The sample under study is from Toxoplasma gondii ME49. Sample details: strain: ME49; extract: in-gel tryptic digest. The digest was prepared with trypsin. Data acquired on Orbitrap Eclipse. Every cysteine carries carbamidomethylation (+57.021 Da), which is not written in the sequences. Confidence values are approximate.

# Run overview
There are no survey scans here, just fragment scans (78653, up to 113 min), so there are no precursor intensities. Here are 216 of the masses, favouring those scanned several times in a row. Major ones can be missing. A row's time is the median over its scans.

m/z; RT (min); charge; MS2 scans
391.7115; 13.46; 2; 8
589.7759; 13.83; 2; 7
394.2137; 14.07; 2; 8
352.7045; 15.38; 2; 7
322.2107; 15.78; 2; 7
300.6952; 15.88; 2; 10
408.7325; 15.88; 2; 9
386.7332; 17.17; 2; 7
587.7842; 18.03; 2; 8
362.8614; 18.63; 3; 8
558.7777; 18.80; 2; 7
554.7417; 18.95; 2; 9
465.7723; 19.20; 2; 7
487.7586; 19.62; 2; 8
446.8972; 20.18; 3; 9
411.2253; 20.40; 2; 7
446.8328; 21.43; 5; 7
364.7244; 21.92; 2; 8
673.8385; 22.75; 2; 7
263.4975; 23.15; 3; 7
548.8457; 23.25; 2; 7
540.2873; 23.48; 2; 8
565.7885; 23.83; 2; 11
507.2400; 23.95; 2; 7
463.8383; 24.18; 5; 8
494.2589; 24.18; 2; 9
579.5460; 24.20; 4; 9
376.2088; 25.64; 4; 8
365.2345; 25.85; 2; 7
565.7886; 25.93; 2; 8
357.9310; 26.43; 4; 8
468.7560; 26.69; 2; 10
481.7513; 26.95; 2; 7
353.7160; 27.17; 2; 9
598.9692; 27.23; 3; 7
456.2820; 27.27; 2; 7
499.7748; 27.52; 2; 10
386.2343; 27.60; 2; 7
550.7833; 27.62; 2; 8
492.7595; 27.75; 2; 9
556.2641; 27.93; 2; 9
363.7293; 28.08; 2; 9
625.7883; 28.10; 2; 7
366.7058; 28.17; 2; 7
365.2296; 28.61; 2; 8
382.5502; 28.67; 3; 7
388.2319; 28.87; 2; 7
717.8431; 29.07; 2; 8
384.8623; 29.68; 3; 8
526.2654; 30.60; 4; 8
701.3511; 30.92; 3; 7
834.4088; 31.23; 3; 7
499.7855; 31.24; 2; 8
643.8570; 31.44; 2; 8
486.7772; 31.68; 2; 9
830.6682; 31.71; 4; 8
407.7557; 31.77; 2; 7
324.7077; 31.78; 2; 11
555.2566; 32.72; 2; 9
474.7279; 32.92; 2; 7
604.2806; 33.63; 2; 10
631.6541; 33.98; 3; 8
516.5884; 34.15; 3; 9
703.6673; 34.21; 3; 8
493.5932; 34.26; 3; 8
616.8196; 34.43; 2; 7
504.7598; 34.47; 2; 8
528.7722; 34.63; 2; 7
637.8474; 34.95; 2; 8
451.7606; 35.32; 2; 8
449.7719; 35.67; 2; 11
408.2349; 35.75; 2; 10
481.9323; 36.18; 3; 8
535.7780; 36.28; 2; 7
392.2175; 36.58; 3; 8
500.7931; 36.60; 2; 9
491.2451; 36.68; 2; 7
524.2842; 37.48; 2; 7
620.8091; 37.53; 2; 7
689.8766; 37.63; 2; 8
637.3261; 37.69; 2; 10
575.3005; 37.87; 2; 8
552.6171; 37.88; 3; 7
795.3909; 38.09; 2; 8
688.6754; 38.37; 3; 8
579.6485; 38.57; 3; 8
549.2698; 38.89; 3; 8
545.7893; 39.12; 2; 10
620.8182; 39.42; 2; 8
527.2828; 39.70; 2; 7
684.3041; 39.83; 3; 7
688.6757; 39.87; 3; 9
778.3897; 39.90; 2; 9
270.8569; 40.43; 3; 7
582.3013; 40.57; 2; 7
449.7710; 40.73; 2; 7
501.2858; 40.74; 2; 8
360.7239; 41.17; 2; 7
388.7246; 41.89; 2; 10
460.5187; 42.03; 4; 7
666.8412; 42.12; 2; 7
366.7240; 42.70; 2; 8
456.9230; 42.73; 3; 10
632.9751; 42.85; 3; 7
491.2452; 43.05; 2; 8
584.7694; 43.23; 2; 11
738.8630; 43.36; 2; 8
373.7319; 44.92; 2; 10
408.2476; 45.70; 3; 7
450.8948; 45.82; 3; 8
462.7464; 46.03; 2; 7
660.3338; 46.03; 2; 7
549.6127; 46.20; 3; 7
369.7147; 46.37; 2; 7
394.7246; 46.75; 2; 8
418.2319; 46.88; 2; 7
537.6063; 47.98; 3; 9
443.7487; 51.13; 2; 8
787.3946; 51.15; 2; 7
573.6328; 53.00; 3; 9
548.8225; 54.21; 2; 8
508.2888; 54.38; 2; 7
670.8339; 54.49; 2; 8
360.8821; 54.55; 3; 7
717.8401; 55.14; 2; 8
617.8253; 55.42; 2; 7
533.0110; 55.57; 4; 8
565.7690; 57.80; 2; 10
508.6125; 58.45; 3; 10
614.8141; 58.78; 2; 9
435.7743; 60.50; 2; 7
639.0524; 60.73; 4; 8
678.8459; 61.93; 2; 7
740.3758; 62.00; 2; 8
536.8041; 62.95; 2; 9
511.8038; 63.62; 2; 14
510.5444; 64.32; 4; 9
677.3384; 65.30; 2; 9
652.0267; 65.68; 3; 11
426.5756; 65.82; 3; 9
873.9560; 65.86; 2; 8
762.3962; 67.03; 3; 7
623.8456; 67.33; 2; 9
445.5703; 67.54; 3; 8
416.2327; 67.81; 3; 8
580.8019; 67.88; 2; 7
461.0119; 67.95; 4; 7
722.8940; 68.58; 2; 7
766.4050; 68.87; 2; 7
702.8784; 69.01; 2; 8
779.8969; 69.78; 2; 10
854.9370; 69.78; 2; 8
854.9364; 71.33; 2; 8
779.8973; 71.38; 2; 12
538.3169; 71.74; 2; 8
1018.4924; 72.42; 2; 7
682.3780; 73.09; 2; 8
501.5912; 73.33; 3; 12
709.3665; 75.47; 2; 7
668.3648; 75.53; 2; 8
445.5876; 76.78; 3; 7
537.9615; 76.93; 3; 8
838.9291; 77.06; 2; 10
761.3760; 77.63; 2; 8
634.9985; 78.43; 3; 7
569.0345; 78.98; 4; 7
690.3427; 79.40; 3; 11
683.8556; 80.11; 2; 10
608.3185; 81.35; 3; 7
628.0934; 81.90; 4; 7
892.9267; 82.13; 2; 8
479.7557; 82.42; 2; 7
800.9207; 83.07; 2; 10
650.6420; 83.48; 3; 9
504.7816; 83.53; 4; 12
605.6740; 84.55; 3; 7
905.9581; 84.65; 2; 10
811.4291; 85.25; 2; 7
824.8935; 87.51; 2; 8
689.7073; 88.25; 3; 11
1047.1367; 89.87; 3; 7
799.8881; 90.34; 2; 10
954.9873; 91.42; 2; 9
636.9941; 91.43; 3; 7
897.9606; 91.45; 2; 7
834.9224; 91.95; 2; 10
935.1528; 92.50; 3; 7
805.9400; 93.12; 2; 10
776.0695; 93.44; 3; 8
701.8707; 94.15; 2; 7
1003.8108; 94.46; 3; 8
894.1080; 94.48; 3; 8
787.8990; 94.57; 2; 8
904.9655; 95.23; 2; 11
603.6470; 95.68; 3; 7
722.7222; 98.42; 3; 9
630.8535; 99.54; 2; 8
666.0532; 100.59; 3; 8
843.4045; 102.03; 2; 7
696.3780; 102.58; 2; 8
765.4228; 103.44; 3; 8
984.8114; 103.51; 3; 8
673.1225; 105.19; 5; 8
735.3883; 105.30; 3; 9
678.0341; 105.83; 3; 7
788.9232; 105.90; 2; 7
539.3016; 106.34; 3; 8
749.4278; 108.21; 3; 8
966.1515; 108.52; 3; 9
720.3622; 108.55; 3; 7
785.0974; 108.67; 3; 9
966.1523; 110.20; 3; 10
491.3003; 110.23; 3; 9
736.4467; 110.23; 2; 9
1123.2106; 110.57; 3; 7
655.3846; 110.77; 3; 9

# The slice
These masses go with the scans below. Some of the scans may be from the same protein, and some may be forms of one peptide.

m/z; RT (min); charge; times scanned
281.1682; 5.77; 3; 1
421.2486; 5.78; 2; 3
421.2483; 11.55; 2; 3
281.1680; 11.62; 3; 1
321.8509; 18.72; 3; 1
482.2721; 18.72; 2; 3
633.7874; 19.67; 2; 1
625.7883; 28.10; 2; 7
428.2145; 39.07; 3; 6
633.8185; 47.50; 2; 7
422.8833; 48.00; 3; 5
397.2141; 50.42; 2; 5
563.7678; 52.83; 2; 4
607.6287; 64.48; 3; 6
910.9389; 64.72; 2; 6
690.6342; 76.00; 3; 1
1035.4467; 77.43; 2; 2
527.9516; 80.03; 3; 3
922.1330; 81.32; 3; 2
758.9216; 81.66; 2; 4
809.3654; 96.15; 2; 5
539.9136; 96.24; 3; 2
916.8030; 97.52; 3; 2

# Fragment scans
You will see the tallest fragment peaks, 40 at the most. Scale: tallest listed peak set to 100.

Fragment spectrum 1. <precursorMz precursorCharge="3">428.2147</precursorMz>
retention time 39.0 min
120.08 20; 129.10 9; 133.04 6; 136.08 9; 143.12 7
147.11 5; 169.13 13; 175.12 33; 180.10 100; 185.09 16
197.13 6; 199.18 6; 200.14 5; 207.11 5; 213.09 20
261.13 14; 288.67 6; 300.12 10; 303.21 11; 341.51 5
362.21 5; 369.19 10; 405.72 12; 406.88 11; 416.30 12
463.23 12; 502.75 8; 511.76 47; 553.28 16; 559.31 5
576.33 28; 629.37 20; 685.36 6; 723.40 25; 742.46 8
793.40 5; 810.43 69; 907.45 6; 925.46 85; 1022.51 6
Likeliest peptide: IM[Oxidation]PDSFCLKR, probability 0.99
From: Rhoptry protein 4 (ROP4, Q5Y808)
Fragment ions: 925.46: y_7, 810.43: y_6, 511.76: y_8^2, 175.12: y_1, 576.33: y_4, 723.40: y_5, 213.09: PD internal, 120.08: immonium F, 185.09: PD-CO internal, 261.13: b_2, 463.23: y_7^2, 405.72: y_6^2, 416.30: y_3, 406.88: p-CH4SO^3, 303.21: y_2, 300.12: PDS internal, 502.75: y_8-H2O^2, 1022.51: y_8, 288.67: y_4^2, 197.13: b_2-CH4SO, 907.45: y_7-H2O, 133.04: immonium C(cam), 200.14: y_3-NH3^2, 559.31: y_4-NH3, 793.40: y_6-NH3, 362.21: y_5^2, 341.51: y_8^3

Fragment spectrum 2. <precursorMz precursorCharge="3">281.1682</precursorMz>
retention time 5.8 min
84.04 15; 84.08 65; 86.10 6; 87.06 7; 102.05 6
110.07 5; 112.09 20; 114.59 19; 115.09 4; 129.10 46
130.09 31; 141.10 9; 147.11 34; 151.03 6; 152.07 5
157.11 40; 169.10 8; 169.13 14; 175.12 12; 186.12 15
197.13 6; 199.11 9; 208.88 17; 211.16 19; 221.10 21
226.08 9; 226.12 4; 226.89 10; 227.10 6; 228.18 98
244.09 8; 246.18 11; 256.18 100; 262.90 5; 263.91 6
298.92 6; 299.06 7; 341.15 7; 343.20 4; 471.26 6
Likeliest peptide: RVPENVK, probability 0.99
From: Rhoptry protein 4 (ROP4, Q5Y808)
Fragment ions: 256.18: b_2, 228.18: a_2, 84.08: immonium K-NH3, 129.10: y_1-H2O, 147.11: y_1, 130.09: y_1-NH3, 112.09: immonium R-NH3, 84.04: immonium E-H2O, 246.18: y_2, 87.06: immonium N, 341.15: PEN internal, 471.26: y_4-H2O, 102.05: immonium E, 343.20: y_6^2

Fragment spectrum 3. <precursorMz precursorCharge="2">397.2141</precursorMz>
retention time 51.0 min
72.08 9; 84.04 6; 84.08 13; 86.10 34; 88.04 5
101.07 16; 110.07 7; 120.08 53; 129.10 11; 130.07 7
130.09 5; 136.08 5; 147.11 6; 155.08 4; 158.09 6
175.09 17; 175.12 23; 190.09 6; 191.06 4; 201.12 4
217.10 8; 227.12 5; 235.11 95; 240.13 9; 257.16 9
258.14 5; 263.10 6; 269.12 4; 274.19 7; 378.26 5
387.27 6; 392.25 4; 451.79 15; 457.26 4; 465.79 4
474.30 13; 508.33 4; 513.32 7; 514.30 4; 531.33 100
Likeliest peptide: DFGSLVR, probability 0.98
From: Rhoptry protein 4 (ROP4, Q5Y808)
Fragment ions: 531.33: y_5, 235.11: a_2, 120.08: immonium F, 86.10: immonium L/I, 175.12: y_1, 474.30: y_4, 240.13: GSL-H2O internal, 72.08: immonium V, 257.16: y_2-NH3, 274.19: y_2, 513.32: y_5-H2O, 263.10: b_2, 158.09: y_1-NH3, 387.27: y_3, 258.14: GSL internal, 88.04: a_1, 201.12: SL internal, 514.30: y_5-NH3

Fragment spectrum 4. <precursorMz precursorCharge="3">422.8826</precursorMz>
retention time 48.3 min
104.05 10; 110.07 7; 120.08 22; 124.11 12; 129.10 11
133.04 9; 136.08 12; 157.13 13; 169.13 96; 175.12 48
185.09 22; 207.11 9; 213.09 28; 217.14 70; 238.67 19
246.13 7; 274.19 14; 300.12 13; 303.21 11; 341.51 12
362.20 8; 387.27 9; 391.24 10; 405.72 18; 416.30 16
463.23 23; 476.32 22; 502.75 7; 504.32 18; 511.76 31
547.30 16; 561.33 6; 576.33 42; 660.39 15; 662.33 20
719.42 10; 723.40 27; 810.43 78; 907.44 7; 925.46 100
Compared with scan 1, this peptide measures about 16.00 Da lighter. The peaks in common include that scan's y_5, y_5^2, y_6, y_6^2, y_7, y_7^2, y_8^2 and y_8^3.
Likeliest peptide: IMPDSFCLKR, probability 0.99
From: Rhoptry protein 4 (ROP4, Q5Y808)
Fragment ions: 925.46: y_7, 810.43: y_6, 217.14: a_2, 175.12: y_1, 576.33: y_4, 511.76: y_8^2, 213.09: PD internal, 723.40: y_5, 463.23: y_7^2, 120.08: immonium F, 185.09: PD-CO internal, 405.72: y_6^2, 416.30: y_3, 300.12: PDS internal, 341.51: y_8^3, 303.21: y_2, 104.05: immonium M, 133.04: immonium C(cam), 362.20: y_5^2, 502.75: y_8-H2O^2, 907.44: y_7-H2O

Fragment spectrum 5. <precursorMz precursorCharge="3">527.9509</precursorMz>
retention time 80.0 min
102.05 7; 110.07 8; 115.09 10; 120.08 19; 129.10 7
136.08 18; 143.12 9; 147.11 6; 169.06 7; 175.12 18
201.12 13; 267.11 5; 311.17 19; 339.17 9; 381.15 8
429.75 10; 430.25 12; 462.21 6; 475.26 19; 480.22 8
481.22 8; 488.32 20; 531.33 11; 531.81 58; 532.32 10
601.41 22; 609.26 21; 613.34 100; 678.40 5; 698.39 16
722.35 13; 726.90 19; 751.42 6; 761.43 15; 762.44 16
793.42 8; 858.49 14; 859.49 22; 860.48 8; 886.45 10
Likeliest peptide: EGGLYLRDFGSLVR, probability 0.99
From: Rhoptry protein 4 (ROP4, Q5Y808)
Fragment ions: 613.34: y_10^2, 531.81: y_9^2, 475.26: y_8^2, 726.90: y_13^2, 120.08: immonium F, 136.08: immonium Y, 175.12: y_1, 698.39: y_12^2, 201.12: SL internal, 531.33: y_5, 886.45: b_8-H2O, 339.17: b_4-H2O, 793.42: y_7, 102.05: a_1, 169.06: b_2-H2O, 678.40: y_6

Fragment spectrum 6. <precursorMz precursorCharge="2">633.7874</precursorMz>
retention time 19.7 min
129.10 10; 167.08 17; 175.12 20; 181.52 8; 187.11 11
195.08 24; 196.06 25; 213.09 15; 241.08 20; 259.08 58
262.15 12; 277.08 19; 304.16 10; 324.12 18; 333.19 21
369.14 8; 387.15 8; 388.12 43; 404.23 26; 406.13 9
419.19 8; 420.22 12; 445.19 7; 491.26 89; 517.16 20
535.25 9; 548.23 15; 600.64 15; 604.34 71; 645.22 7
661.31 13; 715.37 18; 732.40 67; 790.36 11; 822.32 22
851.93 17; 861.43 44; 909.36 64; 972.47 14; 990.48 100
Likeliest peptide: EM[Oxidation]EEQLSAASR, probability 0.99
From: Rhoptry protein 4 (ROP4, Q5Y808)
Fragment ions: 990.48: y_9, 491.26: y_5, 604.34: y_6, 732.40: y_7, 259.08: b_2-H2O, 861.43: y_8, 388.12: b_3-H2O, 404.23: y_4, 333.19: y_3, 175.12: y_1, 517.16: b_4-H2O, 277.08: b_2, 715.37: y_7-NH3, 213.09: b_2-CH4SO, 972.47: y_9-H2O, 262.15: y_2, 406.13: b_3, 369.14: EEQ-H2O internal, 387.15: EEQ internal, 645.22: b_5-H2O

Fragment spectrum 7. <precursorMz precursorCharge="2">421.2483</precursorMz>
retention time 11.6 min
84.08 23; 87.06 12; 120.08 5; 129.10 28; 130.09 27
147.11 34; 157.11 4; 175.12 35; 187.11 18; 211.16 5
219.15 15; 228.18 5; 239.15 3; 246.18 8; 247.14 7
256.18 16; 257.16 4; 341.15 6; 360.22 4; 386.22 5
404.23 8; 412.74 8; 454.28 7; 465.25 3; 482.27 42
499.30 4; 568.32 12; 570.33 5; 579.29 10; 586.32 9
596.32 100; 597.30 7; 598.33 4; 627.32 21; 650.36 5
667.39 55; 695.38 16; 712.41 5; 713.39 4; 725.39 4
Same neutral mass as scan 2, in a different charge state, but 6 min later. Recurring here: scan 2's b_2, y_1 and y_2.
Likeliest peptide: RVPENVK, probability 0.99
From: Rhoptry protein 4 (ROP4, Q5Y808)
Fragment ions: 596.32: b_5, 667.39: a_6, 482.27: b_4, 147.11: y_1, 129.10: y_1-H2O, 130.09: y_1-NH3, 84.08: immonium K-NH3, 256.18: b_2, 695.38: b_6, 568.32: a_5, 87.06: immonium N, 579.29: b_5-NH3, 586.32: y_5, 412.74: p-NH3^2, 246.18: y_2, 454.28: a_4, 341.15: PEN internal, 228.18: a_2, 360.22: y_3, 239.15: b_2-NH3, 465.25: b_4-NH3

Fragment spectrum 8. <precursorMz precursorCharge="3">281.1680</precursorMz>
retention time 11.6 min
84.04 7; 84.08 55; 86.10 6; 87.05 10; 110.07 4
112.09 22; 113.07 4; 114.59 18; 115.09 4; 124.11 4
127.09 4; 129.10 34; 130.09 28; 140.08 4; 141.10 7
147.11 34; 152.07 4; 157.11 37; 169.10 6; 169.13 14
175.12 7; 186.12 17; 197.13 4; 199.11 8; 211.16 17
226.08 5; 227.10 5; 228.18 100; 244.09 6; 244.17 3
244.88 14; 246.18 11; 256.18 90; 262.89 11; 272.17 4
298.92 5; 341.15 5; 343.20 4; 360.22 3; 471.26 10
Same neutral mass as scan 7, at another charge and at about the same time. Recurring here: that scan's b_2, y_1, y_2 and y_3.
Likeliest peptide: RVPENVK, probability 0.99
From: Rhoptry protein 4 (ROP4, Q5Y808)
Fragment ions: 228.18: a_2, 256.18: b_2, 84.08: immonium K-NH3, 147.11: y_1, 129.10: y_1-H2O, 130.09: y_1-NH3, 112.09: immonium R-NH3, 169.13: VP-CO internal, 246.18: y_2, 87.05: immonium N, 471.26: y_4-H2O, 199.11: PE-CO internal, 84.04: immonium E-H2O, 244.09: EN internal, 227.10: PE internal, 341.15: PEN internal, 226.08: EN-H2O internal, 197.13: VP internal, 343.20: y_6^2, 360.22: y_3

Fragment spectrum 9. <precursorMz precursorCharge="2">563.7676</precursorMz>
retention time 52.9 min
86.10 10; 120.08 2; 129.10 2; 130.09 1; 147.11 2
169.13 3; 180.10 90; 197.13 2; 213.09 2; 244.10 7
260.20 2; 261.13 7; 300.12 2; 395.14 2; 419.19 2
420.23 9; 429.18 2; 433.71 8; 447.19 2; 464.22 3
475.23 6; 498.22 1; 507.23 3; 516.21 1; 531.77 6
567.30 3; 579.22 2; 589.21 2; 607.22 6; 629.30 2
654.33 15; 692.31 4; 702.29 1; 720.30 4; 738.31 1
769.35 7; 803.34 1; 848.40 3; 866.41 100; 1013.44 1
Against scan 1, the neutral mass is about 156.10 Da lighter. The peaks in common include that scan's b_2. Moved by the same mass: that scan's y_2 to 147.11 (y_1 here), y_3 to 260.20 (y_2 here), y_4 to 420.23 (y_3 here), y_5 to 567.30 (y_4 here), y_6 to 654.33 (y_5 here).
Likeliest peptide: IM[Oxidation]PDSFCLK, probability 0.99
From: Rhoptry protein 4 (ROP4, Q5Y808)
Fragment ions: 866.41: y_7, 654.33: y_5, 86.10: immonium L/I, 420.23: y_3, 433.71: y_7^2, 769.35: y_6, 261.13: b_2, 531.77: p-CH4SO^2, 475.23: y_8-CH4SO^2, 607.22: PDSFC internal, 720.30: PDSFCL internal, 567.30: y_4, 507.23: y_8^2, 848.40: y_7-H2O, 300.12: PDS internal, 447.19: PDSF internal, 147.11: y_1, 213.09: PD internal, 260.20: y_2, 395.14: SFC internal, 197.13: b_2-CH4SO, 120.08: immonium F, 129.10: y_1-H2O, 498.22: y_8-H2O^2, 1013.44: y_8, 803.34: b_7-CH4SO, 130.09: y_1-NH3

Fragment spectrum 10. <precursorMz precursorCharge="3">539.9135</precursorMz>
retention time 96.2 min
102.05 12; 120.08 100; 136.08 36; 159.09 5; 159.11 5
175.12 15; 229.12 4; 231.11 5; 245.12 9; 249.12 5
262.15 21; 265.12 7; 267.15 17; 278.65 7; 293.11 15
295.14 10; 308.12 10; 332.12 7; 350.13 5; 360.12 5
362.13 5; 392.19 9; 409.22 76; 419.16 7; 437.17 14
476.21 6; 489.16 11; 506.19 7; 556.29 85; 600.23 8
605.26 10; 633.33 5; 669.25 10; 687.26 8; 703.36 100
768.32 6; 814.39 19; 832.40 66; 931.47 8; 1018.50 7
Likeliest peptide: SGYEYSVEFFFSR, probability 0.99
From: Rhoptry protein 4 (ROP4, Q5Y808)
Fragment ions: 703.36: y_5, 120.08: immonium F, 556.29: y_4, 409.22: y_3, 832.40: y_6, 136.08: immonium Y, 262.15: y_2, 814.39: y_6-H2O, 267.15: FF-CO internal, 175.12: y_1, 293.11: YE internal, 437.17: b_4, 102.05: immonium E, 295.14: FF internal, 308.12: b_3, 669.25: b_6-H2O, 245.12: y_2-NH3, 392.19: y_3-NH3, 687.26: b_6, 600.23: b_5, 931.47: y_7, 265.12: YE-CO internal, 332.12: GYE-H2O internal, 419.16: b_4-H2O, 278.65: y_4^2, 1018.50: y_8, 768.32: b_7-H2O, 350.13: GYE internal, 229.12: VE internal

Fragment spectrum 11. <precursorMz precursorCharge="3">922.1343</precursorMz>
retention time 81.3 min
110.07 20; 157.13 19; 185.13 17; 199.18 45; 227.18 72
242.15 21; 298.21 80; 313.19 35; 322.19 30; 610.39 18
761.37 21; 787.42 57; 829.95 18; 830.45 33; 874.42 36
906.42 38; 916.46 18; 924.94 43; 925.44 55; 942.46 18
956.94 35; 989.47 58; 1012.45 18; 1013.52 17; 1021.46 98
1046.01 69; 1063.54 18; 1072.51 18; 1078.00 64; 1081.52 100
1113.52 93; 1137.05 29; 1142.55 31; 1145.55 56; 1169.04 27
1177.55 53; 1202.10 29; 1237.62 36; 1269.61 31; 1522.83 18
Likeliest peptide: LLALQAIETPEYREM[Oxidation]EEQLSAASR, probability 0.90
From: Rhoptry protein 4 (ROP4, Q5Y808)
Fragment ions: 1081.52: y_19-CH4SO^2, 1021.46: y_17^2, 1113.52: y_19^2, 298.21: b_3, 227.18: b_2, 1046.01: y_18-CH4SO^2, 1078.00: y_18^2, 989.47: y_17-CH4SO^2, 1145.55: y_20-CH4SO^2, 925.44: y_16-CH4SO^2 13C, 1177.55: y_20^2, 199.18: a_2, 924.94: y_16-CH4SO^2, 906.42: y_15^2, 874.42: y_15-CH4SO^2, 1237.62: y_22-CH4SO^2, 956.94: y_16^2, 313.19: ALQ internal, 1269.61: y_22^2, 1169.04: y_20-NH3^2, 242.15: LQ internal, 157.13: LA-CO internal, 916.46: p-NH3^3, 610.39: b_6, 1012.45: y_17-H2O^2, 1072.51: b_18-NH3^2, 185.13: LA internal

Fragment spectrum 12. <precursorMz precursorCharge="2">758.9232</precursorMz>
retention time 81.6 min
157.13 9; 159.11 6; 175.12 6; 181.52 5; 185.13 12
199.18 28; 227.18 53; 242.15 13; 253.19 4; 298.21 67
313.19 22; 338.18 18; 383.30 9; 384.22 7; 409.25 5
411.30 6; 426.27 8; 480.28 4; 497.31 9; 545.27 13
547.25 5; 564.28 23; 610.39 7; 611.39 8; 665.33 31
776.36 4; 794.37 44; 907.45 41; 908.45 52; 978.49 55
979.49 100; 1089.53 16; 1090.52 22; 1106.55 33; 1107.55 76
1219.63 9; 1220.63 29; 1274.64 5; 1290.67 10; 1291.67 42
Relative to scan 11, the neutral mass is about 1247.55 Da lighter. The peaks in common include that scan's b_2, b_3 and b_6.
Likeliest peptide: LLALQAIETPEYR, probability 0.99
From: Rhoptry protein 4 (ROP4, Q5Y808)
Fragment ions: 298.21: b_3, 978.49: y_8, 227.18: b_2, 794.37: y_6, 907.45: y_7, 1106.55: y_9, 665.33: y_5, 199.18: a_2, 564.28: y_4, 313.19: ALQ internal, 338.18: y_2, 1089.53: y_9-NH3, 242.15: LQ internal, 185.13: LA internal, 1290.67: y_11, 1219.63: y_10, 383.30: a_4, 157.13: LA-CO internal, 426.27: LALQ internal, 384.22: ALQA internal, 610.39: b_6, 175.12: y_1, 411.30: b_4, 547.25: y_4-NH3, 776.36: y_6-H2O

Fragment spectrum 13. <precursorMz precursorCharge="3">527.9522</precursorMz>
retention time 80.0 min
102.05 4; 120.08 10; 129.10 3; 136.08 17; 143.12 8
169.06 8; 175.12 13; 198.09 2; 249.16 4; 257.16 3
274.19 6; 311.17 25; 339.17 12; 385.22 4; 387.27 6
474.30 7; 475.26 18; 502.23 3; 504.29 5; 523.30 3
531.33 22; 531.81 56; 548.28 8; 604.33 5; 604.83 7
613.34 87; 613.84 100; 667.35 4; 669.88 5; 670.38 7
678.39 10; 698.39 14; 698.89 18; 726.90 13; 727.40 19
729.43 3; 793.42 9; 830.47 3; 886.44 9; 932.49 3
The same precursor as scan 5 and at about the same time. Recurring here: that scan's y_5, y_6, y_7, y_8^2, y_9^2, y_10^2, y_12^2 and y_13^2.
Likeliest peptide: EGGLYLRDFGSLVR, probability 0.99
From: Rhoptry protein 4 (ROP4, Q5Y808)
Fragment ions: 613.84: y_10^2 13C, 613.34: y_10^2, 531.81: y_9^2, 531.33: y_5, 727.40: y_13^2 13C, 475.26: y_8^2, 698.89: y_12^2 13C, 136.08: immonium Y, 698.39: y_12^2, 175.12: y_1, 726.90: y_13^2, 339.17: b_4-H2O, 120.08: immonium F, 678.39: y_6, 886.44: b_8-H2O, 793.42: y_7, 169.06: b_2-H2O, 548.28: YLRD internal, 670.38: y_11^2 13C, 474.30: y_4, 387.27: y_3, 274.19: y_2, 669.88: y_11^2, 604.33: y_10-H2O^2, 385.22: LRD internal, 102.05: a_1, 257.16: y_2-NH3, 932.49: y_8-NH3, 502.23: b_5-H2O

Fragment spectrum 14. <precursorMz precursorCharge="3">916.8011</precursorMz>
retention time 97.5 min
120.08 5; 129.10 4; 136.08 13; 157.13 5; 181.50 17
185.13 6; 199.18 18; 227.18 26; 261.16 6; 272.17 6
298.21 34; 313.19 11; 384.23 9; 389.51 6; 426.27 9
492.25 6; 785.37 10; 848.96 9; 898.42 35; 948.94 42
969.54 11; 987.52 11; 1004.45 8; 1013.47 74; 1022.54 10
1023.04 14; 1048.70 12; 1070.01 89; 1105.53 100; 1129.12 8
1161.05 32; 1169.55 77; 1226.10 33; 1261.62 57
Relative to scan 11, this peptide measures about 16.00 Da lighter. Shared peaks include scan 11's b_2 and b_3. Moved by the same mass, divided by the ion's charge: scan 11's y_15^2 to 898.42, y_16^2 to 948.94, y_17^2 to 1013.47, y_18^2 to 1070.01, y_19^2 to 1105.53.
Likeliest peptide: LLALQAIETPEYREMEEQLSAASR, probability 0.90
From: Rhoptry protein 4 (ROP4, Q5Y808)
Fragment ions: 1105.53: y_19^2, 1070.01: y_18^2, 1169.55: y_20^2, 1013.47: y_17^2, 1261.62: y_22^2, 948.94: y_16^2, 898.42: y_15^2, 298.21: b_3, 1226.10: y_21^2, 1161.05: y_20-NH3^2, 227.18: b_2, 199.18: a_2, 136.08: immonium Y, 313.19: ALQ internal, 785.37: y_13^2, 426.27: LALQ internal, 384.23: ALQA internal, 1004.45: y_17-H2O^2, 185.13: LA internal, 157.13: LA-CO internal

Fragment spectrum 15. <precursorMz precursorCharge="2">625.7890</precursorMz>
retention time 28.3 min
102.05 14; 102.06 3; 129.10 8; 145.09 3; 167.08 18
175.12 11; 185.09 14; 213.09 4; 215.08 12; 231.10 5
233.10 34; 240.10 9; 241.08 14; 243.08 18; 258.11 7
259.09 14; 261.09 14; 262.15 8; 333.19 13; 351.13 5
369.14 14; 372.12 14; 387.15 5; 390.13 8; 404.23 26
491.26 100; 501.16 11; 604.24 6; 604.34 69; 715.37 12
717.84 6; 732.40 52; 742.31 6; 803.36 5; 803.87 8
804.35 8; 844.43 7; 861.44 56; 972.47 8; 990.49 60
Compared with scan 6, this peptide measures about 16.00 Da lighter. Recurring here: that scan's y_2, y_3, y_4, y_5, y_6, y_7, y_8 and y_9. Shifted by that mass: scan 6's b_2 to 261.09, b_3 to 390.13.
Likeliest peptide: EMEEQLSAASR, probability 0.99
From: Rhoptry protein 4 (ROP4, Q5Y808)
Fragment ions: 491.26: y_5, 604.34: y_6, 990.49: y_9, 861.44: y_8, 732.40: y_7, 233.10: a_2, 404.23: y_4, 243.08: b_2-H2O, 369.14: EEQ-H2O internal, 372.12: b_3-H2O, 241.08: EE-H2O internal, 261.09: b_2, 102.05: a_1, 259.09: EE internal, 333.19: y_3, 715.37: y_7-NH3, 501.16: b_4-H2O, 175.12: y_1, 240.10: EQ-H2O internal, 390.13: b_3, 262.15: y_2, 972.47: y_9-H2O, 258.11: EQ internal, 742.31: b_6-H2O, 387.15: EEQ internal, 231.10: EE-CO internal

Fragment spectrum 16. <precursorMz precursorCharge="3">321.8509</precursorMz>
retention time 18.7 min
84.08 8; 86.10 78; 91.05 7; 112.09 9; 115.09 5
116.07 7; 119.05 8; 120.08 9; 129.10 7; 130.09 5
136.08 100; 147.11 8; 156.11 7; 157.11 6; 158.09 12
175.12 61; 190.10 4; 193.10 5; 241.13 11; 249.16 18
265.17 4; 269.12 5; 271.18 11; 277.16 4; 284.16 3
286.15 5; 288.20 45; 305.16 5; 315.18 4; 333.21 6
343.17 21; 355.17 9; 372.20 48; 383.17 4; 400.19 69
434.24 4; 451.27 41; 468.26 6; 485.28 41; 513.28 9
Likeliest peptide: REGGLYLR, probability 0.99
From: Rhoptry protein 4 (ROP4, Q5Y808)
Fragment ions: 136.08: immonium Y, 86.10: immonium L/I, 400.19: b_4, 175.12: y_1, 372.20: a_4, 288.20: y_2, 451.27: y_3, 485.28: a_5, 343.17: b_3, 249.16: LY-CO internal, 158.09: y_1-NH3, 271.18: y_2-NH3, 513.28: b_5, 112.09: immonium R-NH3, 157.11: y_1-H2O, 269.12: b_2-NH3, 286.15: b_2, 383.17: b_4-NH3, 277.16: LY internal, 315.18: a_3, 434.24: y_3-NH3

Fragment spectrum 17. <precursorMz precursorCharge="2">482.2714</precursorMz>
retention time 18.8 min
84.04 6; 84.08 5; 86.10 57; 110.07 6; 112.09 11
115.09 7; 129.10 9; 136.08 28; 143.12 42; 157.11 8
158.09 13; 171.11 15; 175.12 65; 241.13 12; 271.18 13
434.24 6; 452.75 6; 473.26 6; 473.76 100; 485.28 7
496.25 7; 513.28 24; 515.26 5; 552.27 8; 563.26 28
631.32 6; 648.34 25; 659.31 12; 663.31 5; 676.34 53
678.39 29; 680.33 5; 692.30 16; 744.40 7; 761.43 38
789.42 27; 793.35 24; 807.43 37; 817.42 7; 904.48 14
Likeliest peptide: REGGLYLR, probability 0.99
From: Rhoptry protein 4 (ROP4, Q5Y808)
Fragment ions: 473.76: p-NH3^2, 175.12: y_1, 86.10: immonium L/I, 676.34: b_6, 143.12: GL-CO internal, 761.43: a_7, 807.43: y_7, 678.39: y_6, 136.08: immonium Y, 789.42: b_7, 648.34: a_6, 513.28: b_5, 171.11: GL internal, 271.18: y_2-NH3, 158.09: y_1-NH3, 659.31: b_6-NH3, 112.09: immonium R-NH3, 157.11: y_1-H2O, 485.28: a_5, 496.25: b_5-NH3, 473.26: p-H2O^2, 84.04: immonium E-H2O, 434.24: y_3-NH3

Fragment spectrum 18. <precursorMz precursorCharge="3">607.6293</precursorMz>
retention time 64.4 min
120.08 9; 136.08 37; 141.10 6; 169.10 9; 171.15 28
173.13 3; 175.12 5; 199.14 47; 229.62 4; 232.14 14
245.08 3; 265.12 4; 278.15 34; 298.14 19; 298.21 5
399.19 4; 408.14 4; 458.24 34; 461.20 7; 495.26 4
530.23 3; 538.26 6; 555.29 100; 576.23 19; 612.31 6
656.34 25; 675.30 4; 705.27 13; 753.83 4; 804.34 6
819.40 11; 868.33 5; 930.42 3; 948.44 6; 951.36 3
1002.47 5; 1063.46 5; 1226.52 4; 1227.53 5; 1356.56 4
Likeliest peptide: VVVPAEYDEYTPPEGR, probability 0.99
From: Rhoptry protein 4 (ROP4, Q5Y808)
Fragment ions: 555.29: y_5, 199.14: b_2, 136.08: immonium Y, 278.15: y_5^2, 458.24: y_4, 171.15: a_2, 656.34: y_6, 576.23: PAEYD internal, 298.14: PAE internal, 232.14: y_2, 705.27: PAEYDE internal, 819.40: y_7, 169.10: PA internal, 461.20: PAEY internal, 948.44: y_8, 141.10: PA-CO internal, 538.26: y_5-NH3, 1002.47: b_9, 1063.46: y_9, 1227.53: y_10 13C, 298.21: b_3, 175.12: y_1, 408.14: EYD internal, 229.62: y_4^2, 1226.52: y_10, 753.83: y_13-NH3^2, 265.12: YT internal, 930.42: y_8-H2O, 245.08: DE internal

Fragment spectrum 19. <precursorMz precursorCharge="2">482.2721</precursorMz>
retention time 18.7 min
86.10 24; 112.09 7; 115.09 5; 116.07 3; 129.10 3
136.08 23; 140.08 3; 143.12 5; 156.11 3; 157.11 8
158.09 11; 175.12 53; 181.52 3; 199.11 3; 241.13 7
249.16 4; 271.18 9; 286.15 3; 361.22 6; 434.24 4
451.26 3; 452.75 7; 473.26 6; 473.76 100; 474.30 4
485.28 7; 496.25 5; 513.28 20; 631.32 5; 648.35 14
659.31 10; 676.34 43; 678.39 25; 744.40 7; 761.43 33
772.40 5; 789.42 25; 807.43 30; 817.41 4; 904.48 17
Same neutral mass as scan 16, at another charge and at about the same time. The peaks in common include that scan's b_2, b_5, y_1 and y_3.
Likeliest peptide: REGGLYLR, probability 0.99
From: Rhoptry protein 4 (ROP4, Q5Y808)
Fragment ions: 473.76: p-NH3^2, 175.12: y_1, 676.34: b_6, 761.43: a_7, 807.43: y_7, 789.42: b_7, 678.39: y_6, 86.10: immonium L/I, 136.08: immonium Y, 513.28: b_5, 648.35: a_6, 158.09: y_1-NH3, 659.31: b_6-NH3, 271.18: y_2-NH3, 157.11: y_1-H2O, 112.09: immonium R-NH3, 485.28: a_5, 473.26: p-H2O^2, 496.25: b_5-NH3, 772.40: b_7-NH3, 434.24: y_3-NH3, 451.26: y_3, 286.15: b_2

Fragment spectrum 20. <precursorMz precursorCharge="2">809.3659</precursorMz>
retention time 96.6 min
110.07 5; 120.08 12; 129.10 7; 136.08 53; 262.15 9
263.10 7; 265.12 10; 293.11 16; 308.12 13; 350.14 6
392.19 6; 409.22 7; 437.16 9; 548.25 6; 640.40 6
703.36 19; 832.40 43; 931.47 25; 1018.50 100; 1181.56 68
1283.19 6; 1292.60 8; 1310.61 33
The same neutral mass as scan 10, in a different charge state and at about the same time. Recurring here: scan 10's b_3, b_4, y_2, y_3, y_5, y_6, y_7 and y_8.
Likeliest peptide: SGYEYSVEFFFSR, probability 0.99
From: Rhoptry protein 4 (ROP4, Q5Y808)
Fragment ions: 1018.50: y_8, 1181.56: y_9, 136.08: immonium Y, 832.40: y_6, 1310.61: y_10, 931.47: y_7, 703.36: y_5, 293.11: YE internal, 308.12: b_3, 120.08: immonium F, 265.12: YE-CO internal, 262.15: y_2, 437.16: b_4, 1292.60: y_10-H2O, 409.22: y_3, 392.19: y_3-NH3

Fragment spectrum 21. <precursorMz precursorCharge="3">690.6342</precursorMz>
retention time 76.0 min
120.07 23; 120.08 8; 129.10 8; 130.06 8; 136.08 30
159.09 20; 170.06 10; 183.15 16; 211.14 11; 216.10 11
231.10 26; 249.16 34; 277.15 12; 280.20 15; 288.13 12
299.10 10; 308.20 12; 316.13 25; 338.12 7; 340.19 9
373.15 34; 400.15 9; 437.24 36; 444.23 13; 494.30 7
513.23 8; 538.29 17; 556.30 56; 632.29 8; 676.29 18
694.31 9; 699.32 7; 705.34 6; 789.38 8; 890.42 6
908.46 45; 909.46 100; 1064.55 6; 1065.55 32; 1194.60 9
Likeliest peptide: LYSGDGTLTGGDDDM[Oxidation]PPLET, probability 0.60
From: Rhoptry protein 4 (ROP4, Q5Y808), if the peptide is right
Fragment ions: 556.30: y_5, 437.24: PPLE internal, 249.16: a_2, 136.08: immonium Y, 231.10: y_2-H2O, 120.07: y_1, 676.29: b_7-H2O, 538.29: y_5-H2O, 277.15: b_2, 308.20: PPL internal, 340.19: PLE internal, 694.31: b_7, 789.38: b_8-H2O, 890.42: b_9-H2O

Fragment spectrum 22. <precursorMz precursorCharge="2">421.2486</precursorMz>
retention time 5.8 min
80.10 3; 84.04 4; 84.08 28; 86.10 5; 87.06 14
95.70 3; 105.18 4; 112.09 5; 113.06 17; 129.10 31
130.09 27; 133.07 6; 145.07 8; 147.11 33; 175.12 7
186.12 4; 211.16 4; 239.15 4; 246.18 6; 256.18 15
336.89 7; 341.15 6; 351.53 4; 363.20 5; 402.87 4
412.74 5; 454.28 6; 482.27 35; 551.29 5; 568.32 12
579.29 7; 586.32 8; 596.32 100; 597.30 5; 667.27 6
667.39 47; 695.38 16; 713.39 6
Same neutral mass as scan 2, in a different charge state and at about the same time. Shared peaks include that scan's b_2, y_1 and y_2.
Likeliest peptide: RVPENVK, probability 0.98
From: Rhoptry protein 4 (ROP4, Q5Y808)
Fragment ions: 596.32: b_5, 667.39: a_6, 482.27: b_4, 147.11: y_1, 129.10: y_1-H2O, 84.08: immonium K-NH3, 130.09: y_1-NH3, 695.38: b_6, 256.18: b_2, 87.06: immonium N, 568.32: a_5, 586.32: y_5, 579.29: b_5-NH3, 246.18: y_2, 454.28: a_4, 341.15: PEN internal, 112.09: immonium R-NH3, 412.74: p-NH3^2, 239.15: b_2-NH3, 84.04: immonium E-H2O

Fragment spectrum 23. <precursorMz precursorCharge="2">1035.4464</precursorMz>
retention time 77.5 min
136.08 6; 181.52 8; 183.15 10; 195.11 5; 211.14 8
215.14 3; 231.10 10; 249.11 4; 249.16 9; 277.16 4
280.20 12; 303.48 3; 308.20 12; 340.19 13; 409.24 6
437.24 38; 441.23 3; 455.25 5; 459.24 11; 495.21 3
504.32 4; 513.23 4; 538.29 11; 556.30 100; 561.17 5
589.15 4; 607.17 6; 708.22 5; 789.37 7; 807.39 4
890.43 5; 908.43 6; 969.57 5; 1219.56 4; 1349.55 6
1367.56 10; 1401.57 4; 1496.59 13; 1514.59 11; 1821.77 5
Likeliest peptide: LYSGDGTLTGGDDDM[Oxidation]PPLET, probability 0.90
From: Rhoptry protein 4 (ROP4, Q5Y808)
Fragment ions: 556.30: y_5, 437.24: PPLE internal, 340.19: PLE internal, 1496.59: b_15-H2O, 308.20: PPL internal, 538.29: y_5-H2O, 459.24: y_4, 1514.59: b_15, 1367.56: b_14, 183.15: PL-CO internal, 231.10: y_2-H2O, 249.16: a_2, 211.14: PL internal, 1349.55: b_14-H2O, 136.08: immonium Y, 908.43: b_9, 890.43: b_9-H2O, 1821.77: b_18, 195.11: PP internal, 807.39: b_8, 249.11: y_2, 277.16: b_2, 441.23: y_4-H2O, 215.14: TL internal

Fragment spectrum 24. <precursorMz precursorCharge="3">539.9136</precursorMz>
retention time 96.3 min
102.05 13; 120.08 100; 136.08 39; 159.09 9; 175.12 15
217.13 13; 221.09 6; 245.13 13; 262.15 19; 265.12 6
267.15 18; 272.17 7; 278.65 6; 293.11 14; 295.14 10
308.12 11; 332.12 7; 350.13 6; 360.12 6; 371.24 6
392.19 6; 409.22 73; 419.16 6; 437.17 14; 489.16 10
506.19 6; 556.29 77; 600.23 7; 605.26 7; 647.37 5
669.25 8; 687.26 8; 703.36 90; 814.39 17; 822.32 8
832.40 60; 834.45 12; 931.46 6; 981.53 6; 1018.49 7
The same precursor as scan 10 and at about the same time. Shared peaks include that scan's y_2, y_3, y_4, y_4^2, y_5, y_6, y_7 and y_8.
Likeliest peptide: SGYEYSVEFFFSR, probability 0.99
From: Rhoptry protein 4 (ROP4, Q5Y808)
Fragment ions: 120.08: immonium F, 703.36: y_5, 556.29: y_4, 409.22: y_3, 832.40: y_6, 136.08: immonium Y, 262.15: y_2, 267.15: FF-CO internal, 814.39: y_6-H2O, 175.12: y_1, 437.17: b_4, 293.11: YE internal, 102.05: immonium E, 245.13: y_2-NH3, 308.12: b_3, 295.14: FF internal, 687.26: b_6, 669.25: b_6-H2O, 332.12: GYE-H2O internal, 600.23: b_5, 1018.49: y_8, 392.19: y_3-NH3, 931.46: y_7, 221.09: GY internal, 265.12: YE-CO internal, 419.16: b_4-H2O, 278.65: y_4^2, 350.13: GYE internal

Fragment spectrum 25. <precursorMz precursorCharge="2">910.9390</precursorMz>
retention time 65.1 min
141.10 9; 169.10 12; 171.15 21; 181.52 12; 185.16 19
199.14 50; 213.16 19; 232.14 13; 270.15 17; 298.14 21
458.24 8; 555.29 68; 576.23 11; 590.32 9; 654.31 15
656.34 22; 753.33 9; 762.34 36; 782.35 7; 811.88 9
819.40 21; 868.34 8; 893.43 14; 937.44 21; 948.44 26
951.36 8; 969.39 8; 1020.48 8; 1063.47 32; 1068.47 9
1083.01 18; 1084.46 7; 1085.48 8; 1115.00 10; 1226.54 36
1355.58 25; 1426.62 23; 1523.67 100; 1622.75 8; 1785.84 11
Same neutral mass as scan 18, at another charge. Recurring here: scan 18's y_2, y_4, y_5, y_6, y_7, y_8, y_9 and y_10.
Likeliest peptide: VVVPAEYDEYTPPEGR, probability 0.99
From: Rhoptry protein 4 (ROP4, Q5Y808)
Fragment ions: 1523.67: y_13, 555.29: y_5, 199.14: b_2, 762.34: y_13^2, 1226.54: y_10, 1063.47: y_9, 948.44: y_8, 1355.58: y_11, 1426.62: y_12, 656.34: y_6, 298.14: PAE internal, 171.15: a_2, 819.40: y_7, 232.14: y_2, 169.10: PA internal, 576.23: PAEYD internal, 811.88: y_14^2, 141.10: PA-CO internal, 753.33: y_13-H2O^2, 458.24: y_4

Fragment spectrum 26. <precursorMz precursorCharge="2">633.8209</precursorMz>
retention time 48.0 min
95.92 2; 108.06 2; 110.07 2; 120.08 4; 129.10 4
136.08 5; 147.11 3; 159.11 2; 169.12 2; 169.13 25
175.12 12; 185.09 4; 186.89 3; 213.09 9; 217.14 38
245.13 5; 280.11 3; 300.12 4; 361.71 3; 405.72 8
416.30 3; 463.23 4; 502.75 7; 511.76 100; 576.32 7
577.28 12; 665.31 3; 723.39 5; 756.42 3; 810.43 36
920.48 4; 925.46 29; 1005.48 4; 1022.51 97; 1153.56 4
The same neutral mass as scan 4, at another charge and at about the same time. Recurring here: scan 4's y_3, y_4, y_5, y_6, y_6^2, y_7, y_7^2 and y_8^2.
Likeliest peptide: IMPDSFCLKR, probability 0.99
From: Rhoptry protein 4 (ROP4, Q5Y808)
Fragment ions: 511.76: y_8^2, 1022.51: y_8, 217.14: a_2, 810.43: y_6, 925.46: y_7, 175.12: y_1, 577.28: y_9^2, 213.09: PD internal, 405.72: y_6^2, 502.75: y_8-H2O^2, 576.32: y_4, 723.39: y_5, 245.13: b_2, 1005.48: y_8-NH3, 300.12: PDS internal, 120.08: immonium F, 1153.56: y_9, 463.23: y_7^2, 185.09: PD-CO internal, 416.30: y_3

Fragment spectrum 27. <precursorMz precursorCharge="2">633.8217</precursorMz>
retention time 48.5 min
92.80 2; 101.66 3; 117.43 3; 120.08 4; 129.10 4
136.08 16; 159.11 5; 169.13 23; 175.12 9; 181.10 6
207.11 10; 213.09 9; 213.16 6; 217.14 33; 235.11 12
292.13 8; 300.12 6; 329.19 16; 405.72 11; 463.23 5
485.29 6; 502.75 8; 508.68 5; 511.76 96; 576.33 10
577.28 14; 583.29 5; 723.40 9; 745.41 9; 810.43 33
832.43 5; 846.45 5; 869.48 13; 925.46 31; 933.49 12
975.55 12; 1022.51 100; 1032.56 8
Same precursor as scan 26. Shared peaks include scan 26's y_5, y_6, y_6^2, y_7, y_7^2, y_8, y_8^2 and y_9^2.
Likeliest peptide: IMPDSFCLKR, probability 0.99
From: Rhoptry protein 4 (ROP4, Q5Y808)
Fragment ions: 1022.51: y_8, 511.76: y_8^2, 217.14: a_2, 810.43: y_6, 925.46: y_7, 577.28: y_9^2, 235.11: SF internal, 405.72: y_6^2, 207.11: SF-CO internal, 576.33: y_4, 175.12: y_1, 213.09: PD internal, 723.40: y_5, 502.75: y_8-H2O^2, 300.12: PDS internal, 463.23: y_7^2, 120.08: immonium F

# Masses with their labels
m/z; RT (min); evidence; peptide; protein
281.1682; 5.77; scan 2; RVPENVK; ROP4
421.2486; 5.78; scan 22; RVPENVK; ROP4
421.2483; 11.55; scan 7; RVPENVK; ROP4
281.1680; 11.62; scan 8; RVPENVK; ROP4
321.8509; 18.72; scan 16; REGGLYLR; ROP4
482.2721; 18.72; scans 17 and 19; REGGLYLR; ROP4
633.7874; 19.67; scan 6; EM[Oxidation]EEQLSAASR; ROP4
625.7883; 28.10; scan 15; EMEEQLSAASR; ROP4
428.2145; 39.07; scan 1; IM[Oxidation]PDSFCLKR; ROP4
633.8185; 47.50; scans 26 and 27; IMPDSFCLKR; ROP4
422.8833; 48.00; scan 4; IMPDSFCLKR; ROP4
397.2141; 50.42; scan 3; DFGSLVR; ROP4
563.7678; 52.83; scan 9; IM[Oxidation]PDSFCLK; ROP4
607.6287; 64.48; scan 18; VVVPAEYDEYTPPEGR; ROP4
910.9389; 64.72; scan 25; VVVPAEYDEYTPPEGR; ROP4
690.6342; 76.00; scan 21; LYSGDGTLTGGDDDM[Oxidation]PPLET (uncertain); ROP4, if the peptide is right
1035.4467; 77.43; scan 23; LYSGDGTLTGGDDDM[Oxidation]PPLET; ROP4
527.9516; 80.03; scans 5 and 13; EGGLYLRDFGSLVR; ROP4
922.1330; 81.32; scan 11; LLALQAIETPEYREM[Oxidation]EEQLSAASR; ROP4
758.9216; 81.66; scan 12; LLALQAIETPEYR; ROP4
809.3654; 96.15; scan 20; SGYEYSVEFFFSR; ROP4
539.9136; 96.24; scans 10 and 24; SGYEYSVEFFFSR; ROP4
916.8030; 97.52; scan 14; LLALQAIETPEYREMEEQLSAASR; ROP4

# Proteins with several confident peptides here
- Scans 1, 2, 3, 4, 5, 6, 7, 8, 9, 10, 11, 12, 13, 14, 15, 16, 17, 18, 19, 20, 22, 23, 24, 25, 26 and 27: 12 peptides of Rhoptry protein 4 (ROP4, Q5Y808). These scans cover residues 416-439, 444-459, 499-511, 514-520 and 535-578 of its 578 residues. Scan 21 may belong here too.